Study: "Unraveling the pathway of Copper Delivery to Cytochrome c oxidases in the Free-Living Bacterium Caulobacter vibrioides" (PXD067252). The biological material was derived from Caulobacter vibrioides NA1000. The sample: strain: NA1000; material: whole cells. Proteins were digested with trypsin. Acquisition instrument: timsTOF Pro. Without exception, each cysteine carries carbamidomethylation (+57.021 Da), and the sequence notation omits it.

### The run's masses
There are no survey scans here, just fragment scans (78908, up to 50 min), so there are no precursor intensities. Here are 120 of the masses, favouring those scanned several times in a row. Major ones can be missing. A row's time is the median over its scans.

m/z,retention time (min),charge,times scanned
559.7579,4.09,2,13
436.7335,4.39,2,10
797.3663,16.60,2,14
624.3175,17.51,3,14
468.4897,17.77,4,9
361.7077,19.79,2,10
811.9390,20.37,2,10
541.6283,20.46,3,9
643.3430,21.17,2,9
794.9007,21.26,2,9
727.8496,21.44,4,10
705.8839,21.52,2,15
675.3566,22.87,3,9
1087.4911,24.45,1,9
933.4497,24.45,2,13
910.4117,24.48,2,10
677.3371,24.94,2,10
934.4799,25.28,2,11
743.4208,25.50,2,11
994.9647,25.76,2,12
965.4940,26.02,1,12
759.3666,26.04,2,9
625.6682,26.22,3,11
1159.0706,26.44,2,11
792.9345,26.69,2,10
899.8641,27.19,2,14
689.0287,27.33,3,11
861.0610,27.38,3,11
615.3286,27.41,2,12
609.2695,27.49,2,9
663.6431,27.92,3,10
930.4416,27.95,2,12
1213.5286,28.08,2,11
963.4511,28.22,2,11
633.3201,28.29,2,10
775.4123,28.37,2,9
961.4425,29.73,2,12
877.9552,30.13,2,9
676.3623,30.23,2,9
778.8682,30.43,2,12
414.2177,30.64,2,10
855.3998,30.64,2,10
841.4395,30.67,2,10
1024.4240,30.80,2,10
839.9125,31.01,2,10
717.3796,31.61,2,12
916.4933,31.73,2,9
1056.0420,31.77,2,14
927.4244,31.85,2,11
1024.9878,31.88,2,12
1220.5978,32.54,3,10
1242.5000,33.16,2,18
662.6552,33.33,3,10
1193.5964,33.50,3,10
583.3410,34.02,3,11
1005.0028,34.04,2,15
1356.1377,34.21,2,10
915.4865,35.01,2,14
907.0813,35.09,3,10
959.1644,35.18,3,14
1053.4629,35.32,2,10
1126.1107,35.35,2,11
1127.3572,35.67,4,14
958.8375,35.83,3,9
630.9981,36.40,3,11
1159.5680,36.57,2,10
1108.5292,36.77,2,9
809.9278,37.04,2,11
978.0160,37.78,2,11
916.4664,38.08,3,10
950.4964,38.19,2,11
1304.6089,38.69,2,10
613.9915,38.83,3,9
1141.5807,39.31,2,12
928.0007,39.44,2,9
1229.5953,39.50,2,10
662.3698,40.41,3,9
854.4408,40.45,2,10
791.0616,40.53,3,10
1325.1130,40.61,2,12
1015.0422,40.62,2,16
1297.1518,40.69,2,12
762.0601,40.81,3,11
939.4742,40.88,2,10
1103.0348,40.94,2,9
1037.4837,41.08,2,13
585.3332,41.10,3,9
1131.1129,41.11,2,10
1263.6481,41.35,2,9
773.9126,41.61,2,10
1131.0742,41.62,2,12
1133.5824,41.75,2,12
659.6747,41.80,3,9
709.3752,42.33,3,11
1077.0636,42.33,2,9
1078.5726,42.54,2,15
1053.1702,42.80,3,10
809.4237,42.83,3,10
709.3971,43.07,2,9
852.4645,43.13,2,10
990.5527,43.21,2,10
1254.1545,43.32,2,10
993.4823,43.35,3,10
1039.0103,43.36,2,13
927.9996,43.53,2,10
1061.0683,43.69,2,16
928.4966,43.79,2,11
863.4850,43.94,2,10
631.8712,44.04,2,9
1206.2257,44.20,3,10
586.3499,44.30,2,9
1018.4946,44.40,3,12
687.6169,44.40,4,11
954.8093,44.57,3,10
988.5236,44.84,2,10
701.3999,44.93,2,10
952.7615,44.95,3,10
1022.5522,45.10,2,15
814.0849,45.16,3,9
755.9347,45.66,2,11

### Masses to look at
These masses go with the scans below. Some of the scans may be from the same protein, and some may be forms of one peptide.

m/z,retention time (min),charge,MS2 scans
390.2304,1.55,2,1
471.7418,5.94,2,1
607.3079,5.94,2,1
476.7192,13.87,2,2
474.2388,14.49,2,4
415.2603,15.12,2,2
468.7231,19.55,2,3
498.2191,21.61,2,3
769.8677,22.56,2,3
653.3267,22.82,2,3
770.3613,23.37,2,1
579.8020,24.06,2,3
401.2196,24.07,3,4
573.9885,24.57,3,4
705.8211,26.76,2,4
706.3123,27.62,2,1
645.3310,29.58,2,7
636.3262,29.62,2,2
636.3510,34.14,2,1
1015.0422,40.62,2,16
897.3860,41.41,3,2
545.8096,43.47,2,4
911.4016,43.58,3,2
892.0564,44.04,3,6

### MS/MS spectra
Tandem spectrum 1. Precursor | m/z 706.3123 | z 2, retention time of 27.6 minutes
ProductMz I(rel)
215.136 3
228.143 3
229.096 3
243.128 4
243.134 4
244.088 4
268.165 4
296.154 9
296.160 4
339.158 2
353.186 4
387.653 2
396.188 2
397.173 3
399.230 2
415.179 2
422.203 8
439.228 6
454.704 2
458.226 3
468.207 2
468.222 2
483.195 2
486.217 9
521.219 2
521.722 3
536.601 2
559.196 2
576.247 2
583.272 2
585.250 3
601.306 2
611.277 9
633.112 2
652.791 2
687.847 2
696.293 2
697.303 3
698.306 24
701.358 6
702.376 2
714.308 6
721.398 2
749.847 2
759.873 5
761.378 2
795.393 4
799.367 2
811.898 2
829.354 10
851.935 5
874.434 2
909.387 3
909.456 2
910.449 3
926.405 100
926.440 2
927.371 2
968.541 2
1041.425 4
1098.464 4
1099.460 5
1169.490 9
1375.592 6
Interpreted peaks:
- y3, 439.228
- y5, 611.277
- y6, 698.306
- y7, 829.354
- y7++, 415.179
- y8, 926.405
- y9, 1041.425
- y9++, 521.219
- y10, 1098.464
- y11, 1169.490
- y11++, 585.250
- b2, 243.134
- b5, 486.217
- b6, 583.272
- b7, 714.308
- y3-NH3, 422.203
- y8-NH3, 909.387
- y8-H2O++, 454.704
- y11-H2O++, 576.247
- b3-H2O, 296.160
- b4-H2O, 353.186
- b5-H2O, 468.207
- b7-H2O, 696.293
- a2, 215.136
- a5, 458.226
- parent-H2O++, 697.303
- y10 isotope, 1099.460
Peptide candidates: {"Q[+0.9840]LAGDPMSGDTYR": "99%"}
Source protein: 30S ribosomal protein S1 (CCNA_03702, A0A0H3CCW5)

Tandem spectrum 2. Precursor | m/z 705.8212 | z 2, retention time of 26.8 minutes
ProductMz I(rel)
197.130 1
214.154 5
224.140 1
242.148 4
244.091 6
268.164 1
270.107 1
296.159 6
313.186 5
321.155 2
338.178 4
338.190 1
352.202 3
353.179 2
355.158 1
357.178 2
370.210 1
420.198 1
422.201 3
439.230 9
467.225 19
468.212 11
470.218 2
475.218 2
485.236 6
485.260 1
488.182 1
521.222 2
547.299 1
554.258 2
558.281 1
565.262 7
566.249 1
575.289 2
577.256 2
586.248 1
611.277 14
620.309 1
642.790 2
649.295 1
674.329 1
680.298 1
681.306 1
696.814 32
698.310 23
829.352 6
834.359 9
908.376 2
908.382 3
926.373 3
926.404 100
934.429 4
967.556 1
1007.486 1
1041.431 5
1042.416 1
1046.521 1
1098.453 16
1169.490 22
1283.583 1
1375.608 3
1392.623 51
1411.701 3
Against scan 1, this peptide measures about 0.98 Da lighter. Shared peaks include scan 1's y5, y6, y7, y8, y9, y9++, y10 and y11. Shifted by that mass: that scan's b2 to 242.148, b5 to 485.236.
Interpreted peaks:
- y2, 338.178
- y3, 439.230
- y4, 554.258
- y5, 611.277
- y6, 698.310
- y7, 829.352
- y8, 926.404
- y9, 1041.431
- y9++, 521.222
- y10, 1098.453
- y11, 1169.490
- b2, 242.148
- b3, 313.186
- b4, 370.210
- b5, 485.236
- y2-NH3, 321.155
- y3-NH3, 422.201
- y6-H2O, 680.298
- b2-H2O, 224.140
- b3-NH3, 296.159
- b4-H2O, 352.202
- b4-NH3, 353.179
- b5-H2O, 467.225
- b5-NH3, 468.212
- b6-NH3, 565.262
- a2, 214.154
- parent-H2O++, 696.814
- internal-AGD, 244.091
- internal-GDP, 270.107
- internal-LAGD, 357.178
- internal-PMSGD, 488.182
Peptide candidates: {"QLAGDPMSGDTYR": "99%"}
Source protein: 30S ribosomal protein S1 (CCNA_03702, A0A0H3CCW5)

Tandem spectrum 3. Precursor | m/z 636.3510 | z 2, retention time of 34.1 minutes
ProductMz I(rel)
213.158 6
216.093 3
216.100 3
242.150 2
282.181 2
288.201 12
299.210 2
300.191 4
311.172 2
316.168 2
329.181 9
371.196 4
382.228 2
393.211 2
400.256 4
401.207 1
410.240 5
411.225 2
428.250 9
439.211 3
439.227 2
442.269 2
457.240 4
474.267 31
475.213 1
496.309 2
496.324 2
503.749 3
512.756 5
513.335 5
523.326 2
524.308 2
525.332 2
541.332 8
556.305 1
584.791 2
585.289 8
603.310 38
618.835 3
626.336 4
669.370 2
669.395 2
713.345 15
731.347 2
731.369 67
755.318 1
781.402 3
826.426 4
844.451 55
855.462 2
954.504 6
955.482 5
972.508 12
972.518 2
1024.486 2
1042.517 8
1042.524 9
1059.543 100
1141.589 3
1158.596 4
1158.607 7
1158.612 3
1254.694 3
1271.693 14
Interpreted peaks:
- y2, 288.201
- y4, 474.267
- y5, 603.310
- y6, 731.369
- y7, 844.451
- y8, 972.508
- y9, 1059.543
- y10, 1158.612
- b2, 213.158
- b3, 300.191
- b4, 428.250
- b5, 541.332
- b6, 669.395
- b8, 855.462
- y4-NH3, 457.240
- y8-H2O, 954.504
- y8-NH3, 955.482
- y9-NH3, 1042.517
- y10-NH3, 1141.589
- b3-H2O, 282.181
- b4-H2O, 410.240
- b4-NH3, 411.225
- b5-H2O, 523.326
- b5-NH3, 524.308
- b7-NH3, 781.402
- a4, 400.256
- a5, 513.335
- parent, 1271.693
- internal-SQ, 216.100
- internal-QL, 242.150
- internal-SQL-H2O, 311.172
- internal-SQL, 329.181
Peptide candidates: {"LVSQLQEGEIR": "99%"}
Source protein: 30S ribosomal protein S1 (CCNA_03702, A0A0H3CCW5)

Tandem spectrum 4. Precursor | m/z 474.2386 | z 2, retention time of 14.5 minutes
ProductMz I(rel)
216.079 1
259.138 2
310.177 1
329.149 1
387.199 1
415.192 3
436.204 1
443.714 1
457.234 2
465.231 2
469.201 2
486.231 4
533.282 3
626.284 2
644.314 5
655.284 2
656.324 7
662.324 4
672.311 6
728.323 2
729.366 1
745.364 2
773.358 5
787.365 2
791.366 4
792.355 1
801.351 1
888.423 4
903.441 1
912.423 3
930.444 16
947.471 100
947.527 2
Interpreted peaks:
- y4, 533.282
- y5, 662.324
- y6, 791.366
- b3, 415.192
- b4, 486.231
- b5, 672.311
- b6, 773.358
- y2-NH3, 259.138
- y5-H2O, 644.314
- b4-NH3, 469.201
- b5-NH3, 655.284
- a3, 387.199
- a6, 745.364
- parent-H2O++, 465.231
- parent, 947.471
Peptide candidates: {"REEAWTR": "99%"}
Source protein: 30S ribosomal protein S1 (CCNA_03702, A0A0H3CCW5)

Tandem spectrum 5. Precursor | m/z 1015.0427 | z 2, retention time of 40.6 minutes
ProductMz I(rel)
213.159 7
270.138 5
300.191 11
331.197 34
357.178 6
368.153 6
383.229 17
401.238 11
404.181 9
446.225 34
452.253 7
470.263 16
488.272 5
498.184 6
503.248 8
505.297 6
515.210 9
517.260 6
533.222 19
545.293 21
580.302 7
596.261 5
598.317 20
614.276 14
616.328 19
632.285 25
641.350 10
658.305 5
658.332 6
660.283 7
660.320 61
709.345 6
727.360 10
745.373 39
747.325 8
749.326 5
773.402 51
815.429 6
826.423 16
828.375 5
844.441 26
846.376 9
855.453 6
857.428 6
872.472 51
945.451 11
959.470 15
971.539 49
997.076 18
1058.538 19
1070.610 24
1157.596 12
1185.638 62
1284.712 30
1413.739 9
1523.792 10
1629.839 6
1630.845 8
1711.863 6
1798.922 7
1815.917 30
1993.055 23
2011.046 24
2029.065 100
Interpreted peaks:
- y3, 331.197
- y4, 446.225
- y5, 545.293
- y6, 660.320
- y7, 773.402
- y8, 872.472
- y9, 971.539
- y10, 1070.610
- y11, 1185.638
- y12, 1284.712
- y13, 1413.739
- b2, 213.159
- b3, 300.191
- b4, 401.238
- b5, 488.272
- b6, 616.328
- b7, 745.373
- b8, 844.441
- b9, 959.470
- b10, 1058.538
- b11, 1157.596
- y8-NH3, 855.453
- y14-H2O, 1523.792
- y16-H2O, 1711.863
- y17-H2O, 1798.922
- b4-H2O, 383.229
- b5-H2O, 470.263
- b6-H2O, 598.317
- b7-H2O, 727.360
- b8-H2O, 826.423
- parent, 2029.065
- internal-QEV, 357.178
Peptide candidates: {"IVSTSQEVDVVVLDVDPSK": "99%"}
Source protein: 30S ribosomal protein S1 (CCNA_03702, A0A0H3CCW5)

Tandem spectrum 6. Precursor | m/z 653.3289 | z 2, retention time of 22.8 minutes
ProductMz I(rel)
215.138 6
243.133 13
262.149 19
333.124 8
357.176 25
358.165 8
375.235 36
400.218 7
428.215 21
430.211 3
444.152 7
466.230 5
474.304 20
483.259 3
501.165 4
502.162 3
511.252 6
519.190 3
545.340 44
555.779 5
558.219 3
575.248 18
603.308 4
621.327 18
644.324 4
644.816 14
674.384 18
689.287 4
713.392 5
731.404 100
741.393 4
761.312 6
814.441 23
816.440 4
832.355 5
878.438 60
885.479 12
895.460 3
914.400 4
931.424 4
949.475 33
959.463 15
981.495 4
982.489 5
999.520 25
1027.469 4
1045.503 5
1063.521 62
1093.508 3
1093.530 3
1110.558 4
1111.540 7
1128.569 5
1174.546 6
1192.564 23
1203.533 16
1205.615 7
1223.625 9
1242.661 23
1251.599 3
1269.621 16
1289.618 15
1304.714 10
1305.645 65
Interpreted peaks:
- y2, 262.149
- y3, 375.235
- y4, 474.304
- y5, 545.340
- y6, 674.384
- y7, 731.404
- y8, 878.438
- y9, 949.475
- y10, 1063.521
- y11, 1192.564
- b2, 243.133
- b3, 357.176
- b4, 428.215
- b5, 575.248
- b7, 761.312
- b8, 832.355
- b9, 931.424
- y7-H2O, 713.392
- y8-CH4SO, 814.441
- y9-CH4SO, 885.479
- y10-CH4SO, 999.520
- y10-H2O, 1045.503
- y11-CH4SO, 1128.569
- y11-H2O, 1174.546
- b5-CH4SO, 511.252
- b5-NH3, 558.219
- b9-NH3, 914.400
- b10-NH3, 1027.469
- a2, 215.138
- a4, 400.218
- parent-CH4SO++, 621.327
- parent-H2O++, 644.324
- parent-NH3++, 644.816
- parent, 1305.645
- internal-NAM[+15.9949], 333.124
Peptide candidates: {"LENAM[+15.9949]GEAVISR": "99%"}
Source protein: 30S ribosomal protein S1 (CCNA_03702, A0A0H3CCW5)

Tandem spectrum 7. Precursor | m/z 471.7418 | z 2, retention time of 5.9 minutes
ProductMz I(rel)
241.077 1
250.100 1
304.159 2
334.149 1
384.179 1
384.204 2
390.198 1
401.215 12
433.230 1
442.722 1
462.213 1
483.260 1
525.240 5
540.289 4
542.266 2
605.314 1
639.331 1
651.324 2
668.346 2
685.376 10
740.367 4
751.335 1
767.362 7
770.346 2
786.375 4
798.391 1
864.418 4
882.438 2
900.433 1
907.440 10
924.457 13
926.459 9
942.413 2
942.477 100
Interpreted peaks:
- y2, 304.159
- y3, 401.215
- y5, 685.376
- b4, 542.266
- b5, 639.331
- y4-NH3, 540.289
- y5-NH3, 668.346
- b2-NH3, 241.077
- b4-NH3, 525.240
- b6-NH3, 751.335
- parent, 942.477
Peptide candidates: {"QEQRPER": "85%"}
Source protein: 30S ribosomal protein S1 (CCNA_03702, A0A0H3CCW5)

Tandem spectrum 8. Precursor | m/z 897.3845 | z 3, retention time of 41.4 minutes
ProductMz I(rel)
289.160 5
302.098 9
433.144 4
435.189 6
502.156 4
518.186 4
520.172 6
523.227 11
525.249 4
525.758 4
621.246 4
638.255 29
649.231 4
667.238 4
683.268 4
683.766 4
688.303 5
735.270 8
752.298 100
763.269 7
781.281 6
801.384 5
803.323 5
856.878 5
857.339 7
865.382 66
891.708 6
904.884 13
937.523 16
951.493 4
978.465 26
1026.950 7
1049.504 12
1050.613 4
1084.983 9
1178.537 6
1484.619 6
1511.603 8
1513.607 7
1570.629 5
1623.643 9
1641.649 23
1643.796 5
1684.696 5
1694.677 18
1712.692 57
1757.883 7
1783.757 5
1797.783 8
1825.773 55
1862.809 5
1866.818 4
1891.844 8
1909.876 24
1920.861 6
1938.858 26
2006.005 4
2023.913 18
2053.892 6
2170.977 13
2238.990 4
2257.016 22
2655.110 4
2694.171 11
Interpreted peaks:
- y3, 289.160
- y5, 523.227
- y6, 638.255
- y7, 752.298
- y8, 865.382
- y9, 978.465
- y10, 1049.504
- y10++, 525.249
- y11, 1178.537
- y17, 1909.876
- y18, 2023.913
- y19, 2170.977
- b3, 302.098
- b4, 433.144
- b5, 520.172
- b6, 667.238
- b7, 781.281
- b12++, 683.268
- b14, 1641.649
- b15, 1712.692
- b16, 1825.773
- b17, 1938.858
- b18++, 1026.950
- y7-CH4SO, 688.303
- y7-NH3, 735.270
- y8-CH4SO, 801.384
- y17-H2O, 1891.844
- b5-H2O, 502.156
- b6-H2O, 649.231
- b7-H2O, 763.269
- b14-H2O, 1623.643
- b15-H2O, 1694.677
- b16-NH3++, 904.884
- b17-H2O, 1920.861
- a15, 1684.696
- a16, 1797.783
- parent-NH3+++, 891.708
- b12++ isotope, 683.766
Peptide candidates: {"ADDMSFNPTRDDFEALLNDSM[+15.9949]GGR": "99%"}
Source protein: 30S ribosomal protein S1 (CCNA_03702, A0A0H3CCW5)

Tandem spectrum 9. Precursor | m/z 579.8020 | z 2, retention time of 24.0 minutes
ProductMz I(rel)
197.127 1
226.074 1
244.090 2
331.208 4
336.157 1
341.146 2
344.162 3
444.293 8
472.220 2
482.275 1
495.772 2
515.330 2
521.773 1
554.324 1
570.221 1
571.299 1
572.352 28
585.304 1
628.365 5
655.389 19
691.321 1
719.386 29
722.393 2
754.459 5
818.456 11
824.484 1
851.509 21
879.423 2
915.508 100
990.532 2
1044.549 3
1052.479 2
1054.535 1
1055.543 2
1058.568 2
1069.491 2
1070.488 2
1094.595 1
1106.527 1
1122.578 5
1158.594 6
Interpreted peaks:
- y3, 331.208
- y4, 444.293
- y5, 515.330
- y6, 572.352
- y7, 719.386
- y8, 818.456
- y9, 915.508
- y10, 1044.549
- b2, 244.090
- b3, 341.146
- y7-CH4SO, 655.389
- y8-CH4SO, 754.459
- y9-CH4SO, 851.509
- b5-NH3, 570.221
- parent, 1158.594
- internal-PV, 197.127
- internal-PVM[+15.9949], 344.162
- internal-PVM[+15.9949]GA, 472.220
- internal-PVM[+15.9949]GAI, 585.304
Peptide candidates: {"NEPVM[+15.9949]GAIVGR": "99%"}
Source protein: 30S ribosomal protein S1 (CCNA_03702, A0A0H3CCW5)

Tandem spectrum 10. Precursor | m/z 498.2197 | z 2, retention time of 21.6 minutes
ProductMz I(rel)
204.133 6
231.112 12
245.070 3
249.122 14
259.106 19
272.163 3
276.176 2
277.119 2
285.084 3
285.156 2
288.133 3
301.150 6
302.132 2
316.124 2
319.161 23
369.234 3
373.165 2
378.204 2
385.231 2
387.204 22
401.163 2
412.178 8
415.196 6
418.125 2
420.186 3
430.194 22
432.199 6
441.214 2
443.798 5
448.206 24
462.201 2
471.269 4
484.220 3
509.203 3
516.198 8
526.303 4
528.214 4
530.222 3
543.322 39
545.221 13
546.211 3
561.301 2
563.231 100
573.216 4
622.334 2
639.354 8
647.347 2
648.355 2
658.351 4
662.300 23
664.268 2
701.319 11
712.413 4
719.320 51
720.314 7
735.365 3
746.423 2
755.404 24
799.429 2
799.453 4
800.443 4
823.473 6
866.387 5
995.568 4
Interpreted peaks:
- y2, 204.133
- y3, 319.161
- y4, 448.206
- y5, 563.231
- y6, 662.300
- y7, 719.320
- y8, 866.387
- b2, 277.119
- y3-H2O, 301.150
- y3-NH3, 302.132
- y4-H2O, 430.194
- y5-H2O, 545.221
- y5-NH3, 546.211
- b2-H2O, 259.106
- b4-H2O, 415.196
- b5-H2O, 530.222
- a2, 249.122
- internal-GVDE, 401.163
Peptide candidates: {"EFGVDEN[+0.9840]GK": "99%"}
Source protein: 30S ribosomal protein S1 (CCNA_03702, A0A0H3CCW5)

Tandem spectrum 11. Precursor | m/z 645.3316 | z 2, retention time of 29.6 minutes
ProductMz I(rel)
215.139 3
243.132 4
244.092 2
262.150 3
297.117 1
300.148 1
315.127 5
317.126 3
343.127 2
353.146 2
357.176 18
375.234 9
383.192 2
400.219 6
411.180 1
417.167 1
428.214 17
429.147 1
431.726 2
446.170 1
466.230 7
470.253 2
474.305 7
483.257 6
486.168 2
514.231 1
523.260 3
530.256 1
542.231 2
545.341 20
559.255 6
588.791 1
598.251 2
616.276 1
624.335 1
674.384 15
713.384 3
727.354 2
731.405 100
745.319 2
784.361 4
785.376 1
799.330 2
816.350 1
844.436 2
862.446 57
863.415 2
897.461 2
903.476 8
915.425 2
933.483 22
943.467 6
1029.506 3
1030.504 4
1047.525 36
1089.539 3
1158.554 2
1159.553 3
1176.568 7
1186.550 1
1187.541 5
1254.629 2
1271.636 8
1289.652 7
Compared with scan 6, the neutral mass is about 15.99 Da lighter. Shared peaks include scan 6's b3, b4, y2, y3, y4, y5, y6 and y7. Moved by the same mass: scan 6's b5 to 559.255, b7 to 745.319, b8 to 816.350, b9 to 915.425, y8 to 862.446.
Interpreted peaks:
- y2, 262.150
- y3, 375.234
- y4, 474.305
- y5, 545.341
- y6, 674.384
- y7, 731.405
- y8, 862.446
- y8++, 431.726
- y9, 933.483
- y10, 1047.525
- y11, 1176.568
- y11++, 588.791
- b2, 243.132
- b3, 357.176
- b4, 428.214
- b5, 559.255
- b6, 616.276
- b7, 745.319
- b8, 816.350
- b9, 915.425
- y8-H2O, 844.436
- y10-H2O, 1029.506
- y10-NH3, 1030.504
- y11-H2O, 1158.554
- b5-NH3, 542.231
- b8-NH3, 799.330
- a2, 215.139
- a4, 400.219
- parent, 1289.652
- internal-EN, 244.092
- internal-ENA-H2O, 297.117
- internal-ENA, 315.127
- internal-NAM, 317.126
- internal-ENAM, 446.170
Peptide candidates: {"LENAMGEAVISR": "99%"}
Source protein: 30S ribosomal protein S1 (CCNA_03702, A0A0H3CCW5)

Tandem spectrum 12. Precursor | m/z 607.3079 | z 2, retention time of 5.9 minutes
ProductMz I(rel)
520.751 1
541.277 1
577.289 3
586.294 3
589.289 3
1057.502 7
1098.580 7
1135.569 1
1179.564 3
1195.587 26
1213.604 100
Interpreted peaks:
- y8, 1098.580
- y8-NH3++, 541.277
- parent, 1213.604
Peptide candidates: {"DRQEQRPER": "60%"}
Source protein: 30S ribosomal protein S1 (CCNA_03702, A0A0H3CCW5), if the peptide is right

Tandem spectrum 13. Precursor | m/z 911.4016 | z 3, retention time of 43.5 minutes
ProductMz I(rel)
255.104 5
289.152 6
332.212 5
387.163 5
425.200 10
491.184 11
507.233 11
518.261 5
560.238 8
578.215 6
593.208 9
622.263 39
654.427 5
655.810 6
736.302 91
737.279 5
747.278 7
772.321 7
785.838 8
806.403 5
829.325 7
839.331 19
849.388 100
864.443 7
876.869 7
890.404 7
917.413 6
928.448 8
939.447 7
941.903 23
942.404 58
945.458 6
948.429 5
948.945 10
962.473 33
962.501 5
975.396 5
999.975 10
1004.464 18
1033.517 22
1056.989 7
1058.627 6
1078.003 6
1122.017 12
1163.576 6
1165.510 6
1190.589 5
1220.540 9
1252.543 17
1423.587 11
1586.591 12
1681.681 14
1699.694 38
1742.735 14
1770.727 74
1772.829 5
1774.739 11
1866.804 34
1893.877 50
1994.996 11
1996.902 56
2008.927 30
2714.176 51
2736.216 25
Interpreted peaks:
- y5, 507.233
- y6, 622.263
- y7, 736.302
- y8, 849.388
- y8++, 425.200
- y9, 962.473
- y10, 1033.517
- y17, 1893.877
- y18++, 1004.464
- y19++, 1078.003
- y22++, 1252.543
- b16++, 942.404
- y9-NH3, 945.458
- y16-NH3++, 890.404
- y22-CH4SO++, 1220.540
- internal-RDD, 387.163
Peptide candidates: {"[+42.0106]-ADDM[+15.9949]SFNPTRDDFEALLNDSMGGR": "90%"}
Source protein: 30S ribosomal protein S1 (CCNA_03702, A0A0H3CCW5)

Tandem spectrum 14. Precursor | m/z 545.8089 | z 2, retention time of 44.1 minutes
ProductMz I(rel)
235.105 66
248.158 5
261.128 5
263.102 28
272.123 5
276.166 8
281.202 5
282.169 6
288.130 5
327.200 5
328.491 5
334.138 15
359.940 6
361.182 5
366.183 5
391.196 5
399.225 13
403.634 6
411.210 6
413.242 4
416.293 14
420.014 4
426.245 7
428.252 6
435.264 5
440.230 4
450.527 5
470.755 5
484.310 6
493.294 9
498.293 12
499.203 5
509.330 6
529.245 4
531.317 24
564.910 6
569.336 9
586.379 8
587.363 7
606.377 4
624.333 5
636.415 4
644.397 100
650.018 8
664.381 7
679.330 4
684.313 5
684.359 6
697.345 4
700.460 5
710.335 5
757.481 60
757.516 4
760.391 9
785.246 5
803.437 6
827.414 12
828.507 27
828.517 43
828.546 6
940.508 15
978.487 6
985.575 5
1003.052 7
Interpreted peaks:
- y5, 531.317
- y6, 644.397
- y7, 757.481
- y8, 828.517
- b2, 263.102
- b3, 334.138
- a2, 235.105
- internal-DVG, 272.123
- internal-AIID, 413.242
Peptide candidates: {"DFAIIDVGLK": "99%"}
Source protein: 30S ribosomal protein S1 (CCNA_03702, A0A0H3CCW5)

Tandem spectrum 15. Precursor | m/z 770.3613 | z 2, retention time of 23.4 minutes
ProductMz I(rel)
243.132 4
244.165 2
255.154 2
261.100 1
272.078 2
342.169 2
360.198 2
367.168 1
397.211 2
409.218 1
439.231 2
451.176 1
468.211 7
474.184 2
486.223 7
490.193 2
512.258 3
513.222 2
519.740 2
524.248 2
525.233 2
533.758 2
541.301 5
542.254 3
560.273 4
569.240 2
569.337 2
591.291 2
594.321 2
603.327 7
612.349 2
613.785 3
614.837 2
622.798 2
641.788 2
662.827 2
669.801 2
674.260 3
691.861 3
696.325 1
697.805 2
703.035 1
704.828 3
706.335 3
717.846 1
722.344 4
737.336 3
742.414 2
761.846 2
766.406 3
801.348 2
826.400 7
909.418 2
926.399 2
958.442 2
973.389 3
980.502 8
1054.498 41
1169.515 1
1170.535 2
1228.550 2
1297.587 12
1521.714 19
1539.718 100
Relative to scan 1, the neutral mass is about 128.10 Da heavier. The peaks in common include that scan's b2 and b5. Shifted by that mass: that scan's y6 to 826.400 (y7 here), y8 to 1054.498 (y9 here), y9 to 1169.515 (y10 here), y11 to 1297.587 (y12 here).
Interpreted peaks:
- y7, 826.400
- y9, 1054.498
- y10, 1169.515
- y11++, 613.785
- y12, 1297.587
- b2, 243.132
- b5, 486.223
- b8, 801.348
- b10, 973.389
- y6-NH3, 722.344
- b5-H2O, 468.211
- parent-NH3++, 761.846
- parent, 1539.718
Peptide candidates: {"Q[+0.9840]LAGDPMSGDTYRK": "85%"}
Source protein: 30S ribosomal protein S1 (CCNA_03702, A0A0H3CCW5)

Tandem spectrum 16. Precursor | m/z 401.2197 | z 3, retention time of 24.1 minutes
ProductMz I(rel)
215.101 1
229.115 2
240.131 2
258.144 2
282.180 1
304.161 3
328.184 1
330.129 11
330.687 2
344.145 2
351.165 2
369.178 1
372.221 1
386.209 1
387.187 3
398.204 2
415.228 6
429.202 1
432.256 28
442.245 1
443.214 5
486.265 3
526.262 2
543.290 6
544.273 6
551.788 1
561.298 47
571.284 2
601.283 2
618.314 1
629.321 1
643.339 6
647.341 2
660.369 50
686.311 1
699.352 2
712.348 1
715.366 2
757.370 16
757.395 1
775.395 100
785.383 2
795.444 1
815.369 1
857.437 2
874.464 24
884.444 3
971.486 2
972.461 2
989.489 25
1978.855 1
Interpreted peaks:
- y2, 304.161
- y3, 432.256
- y4, 561.298
- y5, 660.369
- y5++, 330.687
- y6, 775.395
- y7, 874.464
- y8, 989.489
- y9++, 551.788
- b3, 328.184
- y3-NH3, 415.228
- y4-H2O, 543.290
- y4-NH3, 544.273
- y5-NH3, 643.339
- y7-NH3, 857.437
- y8-H2O, 971.486
- y8-NH3, 972.461
- internal-DV, 215.101
- internal-EK, 258.144
- internal-DVD, 330.129
- internal-DVE, 344.145
- internal-EKE-H2O, 369.178
- internal-EKE, 387.187
- internal-LDVD, 443.214
Peptide candidates: {"VLDVDVEKER": "99%"}
Source protein: 30S ribosomal protein S1 (CCNA_03702, A0A0H3CCW5)

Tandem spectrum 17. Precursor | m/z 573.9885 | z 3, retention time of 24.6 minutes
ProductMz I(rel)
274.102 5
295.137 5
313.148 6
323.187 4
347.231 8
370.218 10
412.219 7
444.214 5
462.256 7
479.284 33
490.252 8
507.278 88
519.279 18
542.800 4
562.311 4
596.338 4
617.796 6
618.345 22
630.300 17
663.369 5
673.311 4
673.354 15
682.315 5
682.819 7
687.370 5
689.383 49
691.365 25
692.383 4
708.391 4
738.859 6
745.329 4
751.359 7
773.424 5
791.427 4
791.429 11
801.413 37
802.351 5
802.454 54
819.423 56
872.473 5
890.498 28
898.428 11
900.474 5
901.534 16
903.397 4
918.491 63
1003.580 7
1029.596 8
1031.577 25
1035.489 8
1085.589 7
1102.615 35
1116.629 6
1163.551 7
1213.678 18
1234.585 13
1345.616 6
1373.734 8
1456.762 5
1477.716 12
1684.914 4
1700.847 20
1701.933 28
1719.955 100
Interpreted peaks:
- y3, 347.231
- y4, 462.256
- y5, 519.279
- y6, 618.345
- y7, 689.383
- y9, 901.534
- y10, 1029.596
- y11, 1116.629
- y12, 1213.678
- b3, 370.218
- b4, 507.278
- b6, 691.365
- b7, 819.423
- b8, 918.491
- b9, 1031.577
- b10, 1102.615
- b13, 1373.734
- b13++, 687.370
- y15-H2O++, 773.424
- b4-NH3, 490.252
- b6-H2O, 673.354
- b7-H2O, 801.413
- b8-H2O, 900.474
- b10-NH3, 1085.589
- b10-H2O++, 542.800
- b14-H2O, 1456.762
- a4, 479.284
- a6, 663.369
- a7, 791.429
- a8, 890.498
- a9, 1003.580
- parent, 1719.955
- internal-GDT, 274.102
- internal-PSQV, 412.219
- internal-PSQVLA, 596.338
Peptide candidates: {"RVNHPSQVLAVGDTVK": "99%"}
Source protein: 30S ribosomal protein S1 (CCNA_03702, A0A0H3CCW5)
Probable co-eluting peptide: DETGDPWDGR/2 at m/z 574.23, with y5 630.300, y6 745.329, y7 802.351, y8 903.397

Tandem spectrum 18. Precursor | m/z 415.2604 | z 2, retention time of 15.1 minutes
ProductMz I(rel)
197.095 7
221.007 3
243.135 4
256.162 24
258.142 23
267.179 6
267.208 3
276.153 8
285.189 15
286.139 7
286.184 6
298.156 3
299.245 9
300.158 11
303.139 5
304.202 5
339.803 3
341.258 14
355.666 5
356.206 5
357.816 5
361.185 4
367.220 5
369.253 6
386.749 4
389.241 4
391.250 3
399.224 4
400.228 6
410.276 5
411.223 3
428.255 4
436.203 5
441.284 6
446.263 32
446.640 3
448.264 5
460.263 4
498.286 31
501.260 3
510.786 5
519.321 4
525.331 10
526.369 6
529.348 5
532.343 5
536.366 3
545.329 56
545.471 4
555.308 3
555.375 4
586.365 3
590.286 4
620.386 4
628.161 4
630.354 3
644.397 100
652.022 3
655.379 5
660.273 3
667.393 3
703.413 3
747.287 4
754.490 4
Interpreted peaks:
- y2, 276.153
- y3, 389.241
- y4, 446.263
- y5, 545.329
- y6, 644.397
- y7++, 386.749
- b3, 285.189
- b5, 441.284
- y2-H2O, 258.142
- y4-H2O, 428.255
- y7-H2O, 754.490
- b3-H2O, 267.179
- b6-H2O, 536.366
- internal-IE, 243.135
- internal-VGIE, 399.224
Peptide candidates: {"GKVVGIEK": "99%"}
Source protein: 30S ribosomal protein S1 (CCNA_03702, A0A0H3CCW5)

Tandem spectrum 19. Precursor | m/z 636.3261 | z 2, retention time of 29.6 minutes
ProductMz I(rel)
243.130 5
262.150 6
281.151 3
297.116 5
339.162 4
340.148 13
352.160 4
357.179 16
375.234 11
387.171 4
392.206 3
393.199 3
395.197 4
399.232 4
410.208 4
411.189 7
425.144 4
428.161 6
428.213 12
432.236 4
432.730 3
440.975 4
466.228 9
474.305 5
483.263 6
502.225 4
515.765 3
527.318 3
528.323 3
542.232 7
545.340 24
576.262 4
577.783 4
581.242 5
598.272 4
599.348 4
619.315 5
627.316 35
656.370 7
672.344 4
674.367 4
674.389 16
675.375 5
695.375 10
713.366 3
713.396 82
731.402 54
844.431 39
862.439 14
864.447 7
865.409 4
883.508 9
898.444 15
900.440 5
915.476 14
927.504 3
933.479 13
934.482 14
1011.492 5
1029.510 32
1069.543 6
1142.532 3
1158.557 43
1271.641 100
Interpreted peaks: -
Peptide candidates: no peptide assigned

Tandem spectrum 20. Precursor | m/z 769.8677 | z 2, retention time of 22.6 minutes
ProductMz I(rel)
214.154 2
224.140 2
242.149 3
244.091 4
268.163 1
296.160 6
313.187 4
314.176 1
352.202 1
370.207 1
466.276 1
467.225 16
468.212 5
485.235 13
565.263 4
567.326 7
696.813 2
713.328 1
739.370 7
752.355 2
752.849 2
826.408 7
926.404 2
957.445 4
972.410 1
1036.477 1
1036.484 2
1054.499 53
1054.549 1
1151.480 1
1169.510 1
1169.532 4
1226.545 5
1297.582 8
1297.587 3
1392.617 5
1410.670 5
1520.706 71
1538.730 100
Compared with scan 15, this peptide measures about 0.99 Da lighter. Shared peaks include that scan's y7, y9, y10 and y12. Moved by the same mass: scan 15's b2 to 242.149, b5 to 485.235, b10 to 972.410.
Interpreted peaks:
- y3, 466.276
- y4, 567.326
- y6, 739.370
- y7, 826.408
- y8, 957.445
- y9, 1054.499
- y10, 1169.532
- y11, 1226.545
- y12, 1297.582
- y13, 1410.670
- b2, 242.149
- b3, 313.187
- b4, 370.207
- b5, 485.235
- b7, 713.328
- b10, 972.410
- b13, 1392.617
- b13++, 696.813
- y9-H2O, 1036.484
- b2-H2O, 224.140
- b3-NH3, 296.160
- b4-H2O, 352.202
- b5-H2O, 467.225
- b5-NH3, 468.212
- b6-NH3, 565.263
- a2, 214.154
- parent, 1538.730
- internal-AGD, 244.091
Peptide candidates: {"QLAGDPMSGDTYRK": "99%"}
Source protein: 30S ribosomal protein S1 (CCNA_03702, A0A0H3CCW5)

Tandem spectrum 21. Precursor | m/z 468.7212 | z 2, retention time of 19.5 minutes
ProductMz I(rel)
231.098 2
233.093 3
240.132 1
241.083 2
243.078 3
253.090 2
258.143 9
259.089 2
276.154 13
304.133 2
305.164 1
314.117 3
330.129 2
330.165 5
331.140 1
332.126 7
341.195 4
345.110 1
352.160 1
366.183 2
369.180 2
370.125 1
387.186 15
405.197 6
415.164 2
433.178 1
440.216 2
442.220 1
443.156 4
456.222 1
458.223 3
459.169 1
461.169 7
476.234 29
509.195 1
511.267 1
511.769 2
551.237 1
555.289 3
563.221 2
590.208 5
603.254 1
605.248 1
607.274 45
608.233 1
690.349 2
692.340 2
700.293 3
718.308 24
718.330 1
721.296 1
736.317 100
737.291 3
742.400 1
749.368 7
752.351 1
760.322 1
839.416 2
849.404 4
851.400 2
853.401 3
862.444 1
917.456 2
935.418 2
Interpreted peaks:
- y2, 276.154
- y3, 405.197
- y4, 476.234
- y5, 607.274
- y6, 736.317
- y7, 849.404
- b3, 330.165
- y2-H2O, 258.143
- y3-H2O, 387.186
- y4-H2O, 458.223
- y6-H2O, 718.308
- internal-EMA-H2O, 314.117
- internal-AEE, 330.129
- internal-EMA, 332.126
- internal-EMAE, 461.169
Peptide candidates: {"SLEMAEEK": "99%"}
Source protein: 30S ribosomal protein S1 (CCNA_03702, A0A0H3CCW5)
Probable co-eluting peptide: TKPHCNIGTIGHVDHGK/4 at m/z 468.49, with y3 341.195, y4 456.222, y5 555.289, y7 749.368

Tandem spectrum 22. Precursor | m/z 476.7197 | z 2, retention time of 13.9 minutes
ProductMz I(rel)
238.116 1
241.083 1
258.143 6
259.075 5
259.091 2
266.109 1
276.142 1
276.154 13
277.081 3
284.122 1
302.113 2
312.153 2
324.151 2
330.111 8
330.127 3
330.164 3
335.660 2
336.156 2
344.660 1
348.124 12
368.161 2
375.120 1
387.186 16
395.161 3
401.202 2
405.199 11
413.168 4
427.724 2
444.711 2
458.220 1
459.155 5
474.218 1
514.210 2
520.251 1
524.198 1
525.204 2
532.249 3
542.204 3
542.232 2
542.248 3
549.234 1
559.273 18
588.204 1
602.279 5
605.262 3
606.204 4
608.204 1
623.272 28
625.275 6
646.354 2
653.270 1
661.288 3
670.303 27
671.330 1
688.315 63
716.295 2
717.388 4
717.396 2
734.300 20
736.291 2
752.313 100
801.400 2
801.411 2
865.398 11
Against scan 21, this peptide measures about 16.00 Da heavier. Recurring here: that scan's b3, y2 and y3. Moved by the same mass: scan 21's y5 to 623.272, y6 to 752.313, y7 to 865.398.
Interpreted peaks:
- y2, 276.154
- y3, 405.199
- y5, 623.272
- y6, 752.313
- y7, 865.398
- b3, 330.164
- y2-H2O, 258.143
- y3-H2O, 387.186
- y4-H2O, 458.220
- y5-CH4SO, 559.273
- y5-H2O, 605.262
- y6-CH4SO, 688.315
- y6-H2O, 734.300
- y7-CH4SO, 801.400
- b3-H2O, 312.153
- internal-EE-H2O, 241.083
- internal-EE, 259.091
- internal-EM[+15.9949]A-H2O, 330.111
- internal-EM[+15.9949]A, 348.124
Peptide candidates: {"SLEM[+15.9949]AEEK": "99%"}
Source protein: 30S ribosomal protein S1 (CCNA_03702, A0A0H3CCW5)

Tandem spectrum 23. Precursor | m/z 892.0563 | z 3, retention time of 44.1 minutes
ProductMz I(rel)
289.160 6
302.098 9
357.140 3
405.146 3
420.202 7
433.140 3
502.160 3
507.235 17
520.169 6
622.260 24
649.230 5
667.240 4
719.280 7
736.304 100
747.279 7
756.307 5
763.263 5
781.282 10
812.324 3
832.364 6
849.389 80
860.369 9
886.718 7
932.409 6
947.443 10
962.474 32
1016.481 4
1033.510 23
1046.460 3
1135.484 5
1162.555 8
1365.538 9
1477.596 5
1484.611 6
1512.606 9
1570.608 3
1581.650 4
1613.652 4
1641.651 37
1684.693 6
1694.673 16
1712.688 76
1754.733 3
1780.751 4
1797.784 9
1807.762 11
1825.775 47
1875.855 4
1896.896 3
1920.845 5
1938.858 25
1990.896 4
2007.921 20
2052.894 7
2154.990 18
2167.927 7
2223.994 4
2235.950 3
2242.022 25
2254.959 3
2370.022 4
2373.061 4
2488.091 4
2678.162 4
Compared with scan 8, this peptide measures about 15.98 Da lighter. Shared peaks include scan 8's b5, b6, b7, b14, b15, b16, b17 and y3. Shifted by that mass: that scan's y5 to 507.235, y6 to 622.260, y7 to 736.304, y8 to 849.389, y9 to 962.474.
Interpreted peaks:
- y3, 289.160
- y4, 420.202
- y5, 507.235
- y6, 622.260
- y7, 736.304
- y8, 849.389
- y9, 962.474
- y10, 1033.510
- y11, 1162.555
- y17++, 947.443
- y18, 2007.921
- y19, 2154.990
- y20, 2242.022
- y21, 2373.061
- y22, 2488.091
- b3, 302.098
- b4, 433.140
- b5, 520.169
- b6, 667.240
- b7, 781.282
- b10, 1135.484
- b12, 1365.538
- b13, 1512.606
- b14, 1641.651
- b15, 1712.688
- b16, 1825.775
- b17, 1938.858
- b18, 2052.894
- b19, 2167.927
- b20, 2254.959
- y7-NH3, 719.280
- y8-NH3, 832.364
- y10-NH3, 1016.481
- y17-H2O, 1875.855
- y18-NH3, 1990.896
- y20-H2O, 2223.994
- b5-H2O, 502.160
- b6-H2O, 649.230
- b14-H2O++, 812.324
- b15-H2O, 1694.673
- b16-H2O, 1807.762
- b17-H2O, 1920.845
- a4, 405.146
- a13, 1484.611
- a14, 1613.652
- a15, 1684.693
- a16, 1797.784
Peptide candidates: {"ADDMSFNPTRDDFEALLNDSMGGR": "99%"}
Source protein: 30S ribosomal protein S1 (CCNA_03702, A0A0H3CCW5)

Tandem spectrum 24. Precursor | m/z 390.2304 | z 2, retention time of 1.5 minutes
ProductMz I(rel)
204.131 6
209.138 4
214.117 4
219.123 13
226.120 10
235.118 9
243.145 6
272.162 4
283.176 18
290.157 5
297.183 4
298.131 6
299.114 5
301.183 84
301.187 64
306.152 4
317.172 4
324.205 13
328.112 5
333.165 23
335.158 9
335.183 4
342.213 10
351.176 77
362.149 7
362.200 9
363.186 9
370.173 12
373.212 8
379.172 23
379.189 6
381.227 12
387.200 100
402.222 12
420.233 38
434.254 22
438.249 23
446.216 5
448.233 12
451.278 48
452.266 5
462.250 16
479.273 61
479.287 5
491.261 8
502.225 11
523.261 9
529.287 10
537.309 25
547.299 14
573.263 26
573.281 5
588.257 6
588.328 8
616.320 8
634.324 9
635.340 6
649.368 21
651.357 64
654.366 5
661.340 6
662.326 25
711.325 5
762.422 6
Interpreted peaks:
- y2, 204.131
- y3, 301.187
- y4, 438.249
- y5, 537.309
- y6, 651.357
- b2, 243.145
- b3, 342.213
- b4, 479.273
- b6++, 317.172
- y3-H2O, 283.176
- y4-H2O, 420.233
- y6-NH3, 634.324
- b2-NH3, 226.120
- b3-H2O, 324.205
- b4-NH3, 462.250
- b6-NH3, 616.320
- a4, 451.278
- parent-H2O++, 381.227
- internal-NVH, 351.176
- internal-NVHP, 448.233
Peptide candidates: {"KNVHPGK": "99%"}
Source protein: 30S ribosomal protein S1 (CCNA_03702, A0A0H3CCW5)

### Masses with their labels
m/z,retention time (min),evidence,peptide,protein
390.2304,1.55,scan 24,KNVHPGK,30S ribosomal protein S1 (A0A0H3CCW5)
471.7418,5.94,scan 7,QEQRPER,30S ribosomal protein S1 (A0A0H3CCW5)
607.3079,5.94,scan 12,DRQEQRPER (uncertain),"30S ribosomal protein S1 (A0A0H3CCW5), if the peptide is right"
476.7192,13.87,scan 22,SLEM[+15.9949]AEEK,30S ribosomal protein S1 (A0A0H3CCW5)
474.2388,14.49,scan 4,REEAWTR,30S ribosomal protein S1 (A0A0H3CCW5)
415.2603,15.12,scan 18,GKVVGIEK,30S ribosomal protein S1 (A0A0H3CCW5)
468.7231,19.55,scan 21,SLEMAEEK,30S ribosomal protein S1 (A0A0H3CCW5)
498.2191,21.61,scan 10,EFGVDEN[+0.9840]GK,30S ribosomal protein S1 (A0A0H3CCW5)
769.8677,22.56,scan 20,QLAGDPMSGDTYRK,30S ribosomal protein S1 (A0A0H3CCW5)
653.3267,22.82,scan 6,LENAM[+15.9949]GEAVISR,30S ribosomal protein S1 (A0A0H3CCW5)
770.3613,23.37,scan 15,Q[+0.9840]LAGDPMSGDTYRK,30S ribosomal protein S1 (A0A0H3CCW5)
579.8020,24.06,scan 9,NEPVM[+15.9949]GAIVGR,30S ribosomal protein S1 (A0A0H3CCW5)
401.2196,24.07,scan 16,VLDVDVEKER,30S ribosomal protein S1 (A0A0H3CCW5)
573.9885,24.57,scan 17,RVNHPSQVLAVGDTVK,30S ribosomal protein S1 (A0A0H3CCW5)
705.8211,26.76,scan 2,QLAGDPMSGDTYR,30S ribosomal protein S1 (A0A0H3CCW5)
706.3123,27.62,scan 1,Q[+0.9840]LAGDPMSGDTYR,30S ribosomal protein S1 (A0A0H3CCW5)
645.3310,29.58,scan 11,LENAMGEAVISR,30S ribosomal protein S1 (A0A0H3CCW5)
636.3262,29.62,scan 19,unknown,-
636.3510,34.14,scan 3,LVSQLQEGEIR,30S ribosomal protein S1 (A0A0H3CCW5)
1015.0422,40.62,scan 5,IVSTSQEVDVVVLDVDPSK,30S ribosomal protein S1 (A0A0H3CCW5)
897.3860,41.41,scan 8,ADDMSFNPTRDDFEALLNDSM[+15.9949]GGR,30S ribosomal protein S1 (A0A0H3CCW5)
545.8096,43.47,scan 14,DFAIIDVGLK,30S ribosomal protein S1 (A0A0H3CCW5)
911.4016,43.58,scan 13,[+42.0106]-ADDM[+15.9949]SFNPTRDDFEALLNDSMGGR,30S ribosomal protein S1 (A0A0H3CCW5)
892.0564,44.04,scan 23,ADDMSFNPTRDDFEALLNDSMGGR,30S ribosomal protein S1 (A0A0H3CCW5)

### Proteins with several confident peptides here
- Scans 1, 2, 3, 4, 5, 6, 7, 8, 9, 10, 11, 13, 14, 15, 16, 17, 18, 20, 21, 22, 23 and 24: 16 peptides of 30S ribosomal protein S1 (CCNA_03702, A0A0H3CCW5). These scans cover residues 2-25, 35-52, 61-69, 85-96, 101-107, 115-125, 195-205, 237-252, 324-349, 429-438, 445-458, 499-505 and 532-539 of its 569 residues. Scan 12 may belong here too.